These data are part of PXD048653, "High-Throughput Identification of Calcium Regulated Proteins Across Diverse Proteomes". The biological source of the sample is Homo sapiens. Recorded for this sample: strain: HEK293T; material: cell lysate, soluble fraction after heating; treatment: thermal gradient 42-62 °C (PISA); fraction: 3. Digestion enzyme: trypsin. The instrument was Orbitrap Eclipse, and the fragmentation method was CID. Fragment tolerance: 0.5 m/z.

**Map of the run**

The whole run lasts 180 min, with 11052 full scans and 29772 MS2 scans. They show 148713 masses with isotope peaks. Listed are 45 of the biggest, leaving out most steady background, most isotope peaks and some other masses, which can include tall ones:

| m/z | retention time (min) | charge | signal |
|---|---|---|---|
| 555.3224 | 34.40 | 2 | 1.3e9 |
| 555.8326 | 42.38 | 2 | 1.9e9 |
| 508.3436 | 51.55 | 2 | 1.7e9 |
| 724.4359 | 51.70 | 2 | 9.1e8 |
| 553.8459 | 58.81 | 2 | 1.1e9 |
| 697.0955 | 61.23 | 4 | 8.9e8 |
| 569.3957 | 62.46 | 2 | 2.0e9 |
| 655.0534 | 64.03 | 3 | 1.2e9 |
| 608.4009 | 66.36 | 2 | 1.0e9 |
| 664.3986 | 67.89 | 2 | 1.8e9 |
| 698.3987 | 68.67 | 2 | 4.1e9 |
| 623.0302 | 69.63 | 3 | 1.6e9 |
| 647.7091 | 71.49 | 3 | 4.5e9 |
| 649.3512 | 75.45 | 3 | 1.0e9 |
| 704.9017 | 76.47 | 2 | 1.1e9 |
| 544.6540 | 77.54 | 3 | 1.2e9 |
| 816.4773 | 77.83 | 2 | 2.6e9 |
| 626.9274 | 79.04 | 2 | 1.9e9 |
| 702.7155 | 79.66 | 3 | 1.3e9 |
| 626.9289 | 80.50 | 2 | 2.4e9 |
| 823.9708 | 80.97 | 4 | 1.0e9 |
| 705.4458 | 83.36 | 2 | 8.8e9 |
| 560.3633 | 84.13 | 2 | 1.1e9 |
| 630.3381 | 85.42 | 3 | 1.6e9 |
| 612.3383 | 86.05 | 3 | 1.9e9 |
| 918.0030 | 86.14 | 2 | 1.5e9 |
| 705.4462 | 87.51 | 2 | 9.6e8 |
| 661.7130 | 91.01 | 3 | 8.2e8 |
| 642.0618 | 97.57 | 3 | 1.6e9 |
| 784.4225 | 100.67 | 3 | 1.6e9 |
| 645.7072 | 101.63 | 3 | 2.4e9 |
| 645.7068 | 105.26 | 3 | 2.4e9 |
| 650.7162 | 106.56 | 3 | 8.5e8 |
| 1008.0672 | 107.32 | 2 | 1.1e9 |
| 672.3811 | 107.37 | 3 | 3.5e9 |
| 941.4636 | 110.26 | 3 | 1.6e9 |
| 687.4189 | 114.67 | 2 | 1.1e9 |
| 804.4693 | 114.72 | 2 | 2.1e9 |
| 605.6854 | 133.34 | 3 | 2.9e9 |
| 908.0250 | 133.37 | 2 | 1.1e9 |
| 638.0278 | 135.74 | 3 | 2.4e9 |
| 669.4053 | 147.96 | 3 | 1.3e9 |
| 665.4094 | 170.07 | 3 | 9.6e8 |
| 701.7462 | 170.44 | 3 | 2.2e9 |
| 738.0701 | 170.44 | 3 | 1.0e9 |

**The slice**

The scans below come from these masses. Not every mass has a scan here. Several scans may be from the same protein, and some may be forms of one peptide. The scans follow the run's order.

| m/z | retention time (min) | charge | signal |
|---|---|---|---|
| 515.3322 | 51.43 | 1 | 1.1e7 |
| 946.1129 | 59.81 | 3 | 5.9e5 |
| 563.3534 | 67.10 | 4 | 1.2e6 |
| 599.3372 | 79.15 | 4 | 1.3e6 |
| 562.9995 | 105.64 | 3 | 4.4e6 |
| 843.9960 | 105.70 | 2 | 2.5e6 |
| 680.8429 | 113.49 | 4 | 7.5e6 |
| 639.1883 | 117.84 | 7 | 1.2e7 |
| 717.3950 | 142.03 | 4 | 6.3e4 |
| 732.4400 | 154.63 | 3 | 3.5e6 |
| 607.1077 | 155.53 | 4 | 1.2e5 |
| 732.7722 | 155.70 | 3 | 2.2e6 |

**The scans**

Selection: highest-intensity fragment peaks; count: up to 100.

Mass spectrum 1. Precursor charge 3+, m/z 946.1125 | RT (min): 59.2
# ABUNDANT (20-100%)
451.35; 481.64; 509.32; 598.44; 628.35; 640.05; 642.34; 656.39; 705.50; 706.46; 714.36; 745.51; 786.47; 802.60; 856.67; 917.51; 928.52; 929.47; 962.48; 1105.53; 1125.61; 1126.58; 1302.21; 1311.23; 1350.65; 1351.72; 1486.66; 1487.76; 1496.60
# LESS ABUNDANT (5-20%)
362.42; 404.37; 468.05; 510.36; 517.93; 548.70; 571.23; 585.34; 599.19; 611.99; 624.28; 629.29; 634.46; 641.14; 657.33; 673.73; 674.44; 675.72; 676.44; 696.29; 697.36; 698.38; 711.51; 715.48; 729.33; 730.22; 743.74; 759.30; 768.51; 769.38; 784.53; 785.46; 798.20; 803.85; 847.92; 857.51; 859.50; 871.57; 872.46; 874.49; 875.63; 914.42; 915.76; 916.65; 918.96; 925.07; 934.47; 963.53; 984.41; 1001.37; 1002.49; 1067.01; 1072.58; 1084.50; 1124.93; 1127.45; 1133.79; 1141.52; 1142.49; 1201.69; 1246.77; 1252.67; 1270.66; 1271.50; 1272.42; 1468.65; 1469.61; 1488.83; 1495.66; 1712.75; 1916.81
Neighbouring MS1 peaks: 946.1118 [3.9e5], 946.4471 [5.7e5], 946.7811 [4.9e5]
Candidate peptides:
* [+304.2071]-VTEAPC[+57.0215]YPGAPSTEASGQTGPQEPT (prob. 99%)
Protein: Alpha-taxilin (TXLNA, P40222)
Peak labels: 571.23 [y5] | 628.35 [y6] | 729.33 [y7] | 914.42 [y9] | 1001.37 [y10] | 1072.58 [y11] | 1201.69 [y12] | 1486.66 [y15] | 404.37 [b1] | 634.46 [b3] | 705.50 [b4] | 802.60 [b5] | 962.48 [b6] | 1125.61 [b7] | 611.99 [b8++] | 1350.65 [b10] | 1133.79 [b20++] | 984.41 [y10-NH3] | 1468.65 [y15-H2O] | 784.53 [b5-H2O] | 934.47 [a6] | 629.29 [y6 isotope] | 706.46 [b4 isotope] | 963.53 [b6 isotope] | 1002.49 [y10 isotope] | 1126.58 [b7 isotope]

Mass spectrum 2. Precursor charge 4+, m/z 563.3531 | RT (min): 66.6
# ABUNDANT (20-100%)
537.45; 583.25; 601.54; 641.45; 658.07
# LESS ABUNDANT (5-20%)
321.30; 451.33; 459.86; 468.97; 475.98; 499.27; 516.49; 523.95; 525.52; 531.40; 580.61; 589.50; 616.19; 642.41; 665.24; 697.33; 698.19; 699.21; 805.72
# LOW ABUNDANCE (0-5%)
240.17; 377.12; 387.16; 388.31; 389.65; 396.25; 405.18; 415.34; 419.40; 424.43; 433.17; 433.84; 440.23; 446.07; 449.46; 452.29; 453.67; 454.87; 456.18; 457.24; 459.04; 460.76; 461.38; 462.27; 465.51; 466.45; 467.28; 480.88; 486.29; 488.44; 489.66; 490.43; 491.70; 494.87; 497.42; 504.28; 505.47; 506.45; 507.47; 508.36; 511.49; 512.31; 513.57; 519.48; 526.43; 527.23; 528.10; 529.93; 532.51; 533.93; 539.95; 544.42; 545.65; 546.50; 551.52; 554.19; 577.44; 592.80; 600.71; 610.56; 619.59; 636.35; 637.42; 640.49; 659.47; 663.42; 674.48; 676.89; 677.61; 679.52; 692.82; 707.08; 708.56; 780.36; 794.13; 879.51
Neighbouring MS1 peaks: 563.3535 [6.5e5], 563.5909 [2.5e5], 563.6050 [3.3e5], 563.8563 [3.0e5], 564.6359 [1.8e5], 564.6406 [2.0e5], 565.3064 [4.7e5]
Candidate peptides:
* ASVFVK[+304.2071]LQK[+304.2071]PNAAIR (prob. 99%)
Protein: Hsc70-interacting protein (ST13, P50502) (or a close relative)
Peak labels: 641.45 [y6] | 537.45 [y7++] | 601.54 [y8++] | 658.07 [y9++] | 583.25 [y10+++] | 616.19 [y11+++] | 665.24 [y12+++] | 405.18 [b4] | 504.28 [b5] | 468.97 [b6++] | 589.50 [b8++] | 805.72 [b9++] | 642.41 [y6 isotope]

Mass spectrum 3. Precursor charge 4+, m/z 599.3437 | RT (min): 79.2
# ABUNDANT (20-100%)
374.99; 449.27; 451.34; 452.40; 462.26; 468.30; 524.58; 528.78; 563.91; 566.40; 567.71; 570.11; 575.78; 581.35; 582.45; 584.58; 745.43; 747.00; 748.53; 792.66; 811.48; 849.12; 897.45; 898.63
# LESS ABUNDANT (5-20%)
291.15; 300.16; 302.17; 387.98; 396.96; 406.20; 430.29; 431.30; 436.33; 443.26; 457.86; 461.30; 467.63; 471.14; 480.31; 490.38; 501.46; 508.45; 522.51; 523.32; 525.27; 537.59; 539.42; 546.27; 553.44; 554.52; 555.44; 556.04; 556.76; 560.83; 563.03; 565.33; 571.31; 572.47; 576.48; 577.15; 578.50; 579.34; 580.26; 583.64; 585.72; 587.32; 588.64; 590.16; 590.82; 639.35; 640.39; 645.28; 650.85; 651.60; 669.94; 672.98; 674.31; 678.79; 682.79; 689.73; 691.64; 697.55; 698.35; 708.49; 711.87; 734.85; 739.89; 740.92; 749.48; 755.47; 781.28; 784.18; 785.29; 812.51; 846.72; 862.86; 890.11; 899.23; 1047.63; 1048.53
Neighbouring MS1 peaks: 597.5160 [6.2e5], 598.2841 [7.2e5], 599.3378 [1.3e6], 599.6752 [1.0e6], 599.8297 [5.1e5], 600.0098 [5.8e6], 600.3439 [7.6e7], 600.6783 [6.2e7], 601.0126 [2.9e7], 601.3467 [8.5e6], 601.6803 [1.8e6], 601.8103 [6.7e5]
Candidate peptides:
* [+304.2071]-RLEAARPSAVLDLVHSAER (prob. 99%)
Protein: Cytoplasmic tRNA 2-thiolation protein 1 (CTU1, Q7Z7A3)
Peak labels: 374.99 [y3] | 462.26 [y4] | 698.35 [y6] | 811.48 [y7] | 570.11 [y10++] | 697.55 [y13++] | 846.72 [y16++] | 461.30 [b1] | 501.46 [b6++] | 792.66 [b12++] | 528.78 [b12+++] | 849.12 [b13++] | 566.40 [b13+++] | 812.51 [y7 isotope]

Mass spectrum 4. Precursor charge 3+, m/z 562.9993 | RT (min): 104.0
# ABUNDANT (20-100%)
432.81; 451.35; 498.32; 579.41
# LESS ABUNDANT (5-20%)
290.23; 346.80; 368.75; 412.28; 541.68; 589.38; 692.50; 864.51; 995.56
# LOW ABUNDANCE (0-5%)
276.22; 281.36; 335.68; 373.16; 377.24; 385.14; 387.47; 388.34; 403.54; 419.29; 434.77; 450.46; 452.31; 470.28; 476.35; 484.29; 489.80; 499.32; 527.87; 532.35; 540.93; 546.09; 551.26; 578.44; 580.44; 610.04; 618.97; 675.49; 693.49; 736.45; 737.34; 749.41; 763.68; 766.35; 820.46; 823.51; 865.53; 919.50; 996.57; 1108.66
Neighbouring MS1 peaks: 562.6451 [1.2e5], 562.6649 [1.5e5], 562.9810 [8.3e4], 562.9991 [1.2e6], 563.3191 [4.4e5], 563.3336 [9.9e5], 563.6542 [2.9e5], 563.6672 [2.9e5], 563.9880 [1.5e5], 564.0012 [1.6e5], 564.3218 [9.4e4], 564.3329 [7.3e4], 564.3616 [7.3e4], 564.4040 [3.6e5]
Candidate peptides:
* [+304.2071]-NLGFQMLQK[+304.2071] (prob. 99%)
Protein: SURP and G-patch domain-containing protein 2 (SUGP2, Q8IX01)
Peak labels: 451.35 [y1] | 579.41 [y2] | 290.23 [y2++] | 692.50 [y3] | 346.80 [y3++] | 823.51 [y4] | 412.28 [y4++] | 476.35 [y5++] | 419.29 [b1] | 532.35 [b2] | 589.38 [b3] | 736.45 [b4] | 368.75 [b4++] | 864.51 [b5] | 432.81 [b5++] | 995.56 [b6] | 498.32 [b6++] | 1108.66 [b7] | 618.97 [b8++] | 610.04 [b8-H2O++] | 452.31 [y1 isotope] | 580.44 [y2 isotope] | 693.49 [y3 isotope] | 737.34 [b4 isotope] | 865.53 [b5 isotope] | 996.57 [b6 isotope]

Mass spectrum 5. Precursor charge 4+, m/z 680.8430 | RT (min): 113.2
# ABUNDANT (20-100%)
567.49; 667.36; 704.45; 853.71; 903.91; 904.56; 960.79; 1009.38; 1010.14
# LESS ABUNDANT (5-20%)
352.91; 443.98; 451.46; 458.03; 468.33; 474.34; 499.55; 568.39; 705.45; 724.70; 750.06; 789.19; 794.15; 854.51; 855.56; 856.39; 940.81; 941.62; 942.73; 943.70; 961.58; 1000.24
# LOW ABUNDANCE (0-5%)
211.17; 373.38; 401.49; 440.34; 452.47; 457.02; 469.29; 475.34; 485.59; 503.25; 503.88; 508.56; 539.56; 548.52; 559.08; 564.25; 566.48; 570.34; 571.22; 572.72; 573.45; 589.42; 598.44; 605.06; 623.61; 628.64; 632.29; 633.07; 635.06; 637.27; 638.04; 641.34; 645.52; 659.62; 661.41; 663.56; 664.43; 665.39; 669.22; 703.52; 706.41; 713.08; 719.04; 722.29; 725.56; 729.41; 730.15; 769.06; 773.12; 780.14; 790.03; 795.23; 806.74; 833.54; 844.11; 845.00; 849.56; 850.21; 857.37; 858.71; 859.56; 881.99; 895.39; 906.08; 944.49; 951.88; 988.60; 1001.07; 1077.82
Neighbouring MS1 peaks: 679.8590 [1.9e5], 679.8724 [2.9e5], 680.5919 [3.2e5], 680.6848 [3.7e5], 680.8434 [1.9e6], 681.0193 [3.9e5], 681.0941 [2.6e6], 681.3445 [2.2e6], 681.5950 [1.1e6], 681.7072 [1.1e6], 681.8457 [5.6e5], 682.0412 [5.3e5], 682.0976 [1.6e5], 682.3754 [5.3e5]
Candidate peptides:
* [+304.2071]-YVHPLTEEAIEEMERDGLER (prob. 99%)
Protein: Ferrochelatase, mitochondrial (FECH, P22830)
Peak labels: 474.34 [y4] | 632.29 [y10++] | 724.70 [y12++] | 789.19 [y13++] | 853.71 [y14++] | 903.91 [y15++] | 960.79 [y16++] | 1009.38 [y17++] | 468.33 [b1] | 567.49 [b2] | 704.45 [b3] | 352.91 [b3++] | 458.03 [b5++] | 794.15 [b11++] | 750.06 [b16+++] | 440.34 [a1] | 469.29 [b1 isotope] | 475.34 [y4 isotope] | 568.39 [b2 isotope] | 705.45 [b3 isotope]

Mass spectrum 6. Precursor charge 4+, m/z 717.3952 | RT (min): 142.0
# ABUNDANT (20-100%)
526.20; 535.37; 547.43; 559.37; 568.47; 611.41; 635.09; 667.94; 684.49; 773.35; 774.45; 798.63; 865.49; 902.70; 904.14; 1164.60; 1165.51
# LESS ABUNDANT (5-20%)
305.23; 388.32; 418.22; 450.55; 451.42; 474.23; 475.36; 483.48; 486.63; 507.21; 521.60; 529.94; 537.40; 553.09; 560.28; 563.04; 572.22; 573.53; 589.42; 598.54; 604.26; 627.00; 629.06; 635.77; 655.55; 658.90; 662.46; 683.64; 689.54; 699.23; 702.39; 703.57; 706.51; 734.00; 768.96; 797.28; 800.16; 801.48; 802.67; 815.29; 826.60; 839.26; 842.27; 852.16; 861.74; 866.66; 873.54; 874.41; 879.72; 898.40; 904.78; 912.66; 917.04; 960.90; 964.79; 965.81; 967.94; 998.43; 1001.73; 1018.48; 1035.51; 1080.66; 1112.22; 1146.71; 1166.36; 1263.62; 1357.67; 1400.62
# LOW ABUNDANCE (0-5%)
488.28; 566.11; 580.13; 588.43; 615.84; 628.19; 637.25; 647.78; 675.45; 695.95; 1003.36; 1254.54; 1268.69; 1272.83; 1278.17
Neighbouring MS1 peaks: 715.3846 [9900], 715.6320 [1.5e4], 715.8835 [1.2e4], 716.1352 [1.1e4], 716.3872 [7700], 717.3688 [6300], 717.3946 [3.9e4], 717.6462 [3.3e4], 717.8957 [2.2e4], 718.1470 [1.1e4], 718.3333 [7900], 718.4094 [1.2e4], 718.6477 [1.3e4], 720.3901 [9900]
Candidate peptides:
* [+304.2071]-LEPEAW[+3.9949]K[+304.2071]HVEAVYIDIADR (prob. 85%)
Protein: Phosphatidylinositol transfer protein alpha isoform (PITPNA, Q00169)
Peak labels: 474.23 [y4] | 589.42 [y5] | 702.39 [y6] | 865.49 [y7] | 1035.51 [y9] | 1164.60 [y10] | 1263.62 [y11] | 1400.62 [y12] | 1112.22 [y16++] | 418.22 [b1] | 547.43 [b2] | 773.35 [b4] | 734.00 [b7++] | 802.67 [b8++] | 852.16 [b9++] | 568.47 [b9+++] | 611.41 [b10+++] | 635.09 [b11+++] | 1001.73 [b12++] | 798.63 [b15+++] | 898.40 [b18+++] | 1018.48 [y9-NH3] | 703.57 [y6 isotope] | 866.66 [y7 isotope] | 1165.51 [y10 isotope]

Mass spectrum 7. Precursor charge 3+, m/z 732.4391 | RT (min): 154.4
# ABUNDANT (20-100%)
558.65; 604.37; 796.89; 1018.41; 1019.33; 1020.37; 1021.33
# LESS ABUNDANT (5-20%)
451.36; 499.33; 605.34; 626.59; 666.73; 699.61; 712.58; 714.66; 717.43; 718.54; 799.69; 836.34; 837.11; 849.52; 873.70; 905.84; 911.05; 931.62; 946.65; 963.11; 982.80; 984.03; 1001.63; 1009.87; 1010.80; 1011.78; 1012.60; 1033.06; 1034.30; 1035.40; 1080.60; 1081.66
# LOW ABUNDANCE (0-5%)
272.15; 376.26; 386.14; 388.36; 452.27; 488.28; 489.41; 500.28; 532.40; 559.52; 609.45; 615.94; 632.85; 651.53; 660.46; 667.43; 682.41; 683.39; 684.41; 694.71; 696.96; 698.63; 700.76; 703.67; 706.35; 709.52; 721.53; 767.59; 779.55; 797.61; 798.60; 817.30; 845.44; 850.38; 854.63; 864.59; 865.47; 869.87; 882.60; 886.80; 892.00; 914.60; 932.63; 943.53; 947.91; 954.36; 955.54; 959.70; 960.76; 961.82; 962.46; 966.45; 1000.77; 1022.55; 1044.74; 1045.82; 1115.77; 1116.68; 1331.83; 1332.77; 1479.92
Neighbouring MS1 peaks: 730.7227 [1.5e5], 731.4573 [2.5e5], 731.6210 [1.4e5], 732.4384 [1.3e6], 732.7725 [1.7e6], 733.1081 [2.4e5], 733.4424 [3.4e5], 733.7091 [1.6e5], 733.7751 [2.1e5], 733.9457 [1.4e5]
Candidate peptides:
* [+304.2071]-AIDLFTDAIK[+304.2071]LNPR (prob. 99%)
Protein: Hsc70-interacting protein (ST13, P50502) (or a close relative)
Peak labels: 272.15 [y2] | 386.14 [y3] | 499.33 [y4] | 931.62 [y5] | 1044.74 [y6] | 1115.77 [y7] | 558.65 [y7++] | 615.94 [y8++] | 1331.83 [y9] | 796.89 [y11++] | 376.26 [b1] | 489.41 [b2] | 604.37 [b3] | 717.43 [b4] | 864.59 [b5] | 1080.60 [b7] | 905.84 [b11++] | 605.34 [b3 isotope] | 1116.68 [y7 isotope] | 1332.77 [y9 isotope]

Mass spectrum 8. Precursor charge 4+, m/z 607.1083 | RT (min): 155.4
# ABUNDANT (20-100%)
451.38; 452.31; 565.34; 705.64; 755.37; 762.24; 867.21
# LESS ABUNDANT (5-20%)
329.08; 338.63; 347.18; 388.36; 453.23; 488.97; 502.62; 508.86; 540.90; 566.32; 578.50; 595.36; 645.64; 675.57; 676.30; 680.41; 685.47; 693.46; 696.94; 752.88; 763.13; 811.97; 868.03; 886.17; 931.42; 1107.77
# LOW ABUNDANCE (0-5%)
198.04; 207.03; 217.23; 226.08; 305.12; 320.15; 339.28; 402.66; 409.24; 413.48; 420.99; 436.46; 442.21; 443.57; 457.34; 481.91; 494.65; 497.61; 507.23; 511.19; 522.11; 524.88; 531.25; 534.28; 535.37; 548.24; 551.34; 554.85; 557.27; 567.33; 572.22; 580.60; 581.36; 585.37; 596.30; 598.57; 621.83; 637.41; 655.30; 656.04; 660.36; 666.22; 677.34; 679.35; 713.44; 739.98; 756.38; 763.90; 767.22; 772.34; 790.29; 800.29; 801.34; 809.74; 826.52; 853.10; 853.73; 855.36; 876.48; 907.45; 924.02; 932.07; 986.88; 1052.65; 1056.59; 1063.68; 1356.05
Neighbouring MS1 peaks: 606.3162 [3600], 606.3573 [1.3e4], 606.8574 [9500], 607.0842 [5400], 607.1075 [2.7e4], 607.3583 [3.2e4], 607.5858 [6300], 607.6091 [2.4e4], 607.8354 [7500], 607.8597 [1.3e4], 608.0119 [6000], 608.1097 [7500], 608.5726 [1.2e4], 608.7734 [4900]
Candidate peptides:
* [+304.2071]-LFLDRDLMTLPIQNK[+304.2071] (prob. 98%)
Protein: Ferrochelatase, mitochondrial (FECH, P22830)
Peak labels: 451.38 [y1] | 693.46 [y3] | 347.18 [y3++] | 452.31 [y5++] | 705.64 [b9++] | 762.24 [b10++] | 867.21 [b12++] | 676.30 [y3-NH3] | 752.88 [b10-H2O++] | 565.34 [y2 or b2] | 677.34 [y3-NH3 isotope]

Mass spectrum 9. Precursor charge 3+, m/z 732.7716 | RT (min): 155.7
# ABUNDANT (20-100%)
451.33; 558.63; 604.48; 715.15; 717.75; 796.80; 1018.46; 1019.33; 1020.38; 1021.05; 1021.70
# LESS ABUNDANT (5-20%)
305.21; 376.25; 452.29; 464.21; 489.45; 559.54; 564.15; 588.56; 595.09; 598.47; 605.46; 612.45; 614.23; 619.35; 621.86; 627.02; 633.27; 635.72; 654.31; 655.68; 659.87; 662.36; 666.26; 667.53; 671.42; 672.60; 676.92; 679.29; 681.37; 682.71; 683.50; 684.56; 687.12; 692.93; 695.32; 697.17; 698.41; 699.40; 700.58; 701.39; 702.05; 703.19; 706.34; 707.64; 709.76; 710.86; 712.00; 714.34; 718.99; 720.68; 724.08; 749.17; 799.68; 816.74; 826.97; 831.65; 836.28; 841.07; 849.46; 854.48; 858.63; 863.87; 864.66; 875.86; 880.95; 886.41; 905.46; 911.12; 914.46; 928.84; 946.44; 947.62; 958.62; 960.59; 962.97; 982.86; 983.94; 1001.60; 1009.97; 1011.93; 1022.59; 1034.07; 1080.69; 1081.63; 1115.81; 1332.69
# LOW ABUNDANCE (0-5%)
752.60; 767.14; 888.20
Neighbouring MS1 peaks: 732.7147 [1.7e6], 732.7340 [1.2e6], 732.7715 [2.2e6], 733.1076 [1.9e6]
Candidate peptides:
* [+304.2071]-AIDLFTDAIK[+304.2071]LNPR as its M+1 isotope (prob. 95%)
Protein: Hsc70-interacting protein (ST13, P50502) (or a close relative)
Peak labels: 1115.81 [y7] | 558.63 [y7++] | 796.80 [y11++] | 854.48 [y12++] | 376.25 [b1] | 489.45 [b2] | 604.48 [b3] | 717.75 [b4] | 864.66 [b5] | 1080.69 [b7] | 962.97 [b12++] | 605.46 [b3 isotope] | 1081.63 [b7 isotope]

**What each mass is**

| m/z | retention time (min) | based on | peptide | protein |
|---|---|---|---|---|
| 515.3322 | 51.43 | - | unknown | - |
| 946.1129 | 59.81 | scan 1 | [+304.2071]-VTEAPC[+57.0215]YPGAPSTEASGQTGPQEPT | TXLNA |
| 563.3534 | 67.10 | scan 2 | ASVFVK[+304.2071]LQK[+304.2071]PNAAIR | ST13 (or a close relative) |
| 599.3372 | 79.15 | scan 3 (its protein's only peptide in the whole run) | [+304.2071]-RLEAARPSAVLDLVHSAER | CTU1 (rests on one peptide) |
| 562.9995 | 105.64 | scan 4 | [+304.2071]-NLGFQMLQK[+304.2071] | SUGP2 |
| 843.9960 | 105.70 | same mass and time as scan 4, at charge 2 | [+304.2071]-NLGFQMLQK[+304.2071] | SUGP2 |
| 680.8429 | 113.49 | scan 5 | [+304.2071]-YVHPLTEEAIEEMERDGLER | FECH |
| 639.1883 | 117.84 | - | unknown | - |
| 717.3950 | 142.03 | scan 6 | [+304.2071]-LEPEAW[+3.9949]K[+304.2071]HVEAVYIDIADR | PITPNA |
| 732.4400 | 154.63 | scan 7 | [+304.2071]-AIDLFTDAIK[+304.2071]LNPR | ST13 (or a close relative) |
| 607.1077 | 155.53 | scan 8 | [+304.2071]-LFLDRDLMTLPIQNK[+304.2071] | FECH |
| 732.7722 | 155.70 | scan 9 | [+304.2071]-AIDLFTDAIK[+304.2071]LNPR as its M+1 isotope | ST13 (or a close relative) |

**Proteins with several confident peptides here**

- Scans 2, 7 and 9: 2 peptides of Hsc70-interacting protein (ST13, P50502). These scans cover residues 133-146 and 155-169 of its 369 residues. Each could also come from a close relative.
- Scans 5 and 8: 2 peptides of Ferrochelatase, mitochondrial (FECH, P22830). These scans cover residues 92-106 and 165-184 of its 423 residues.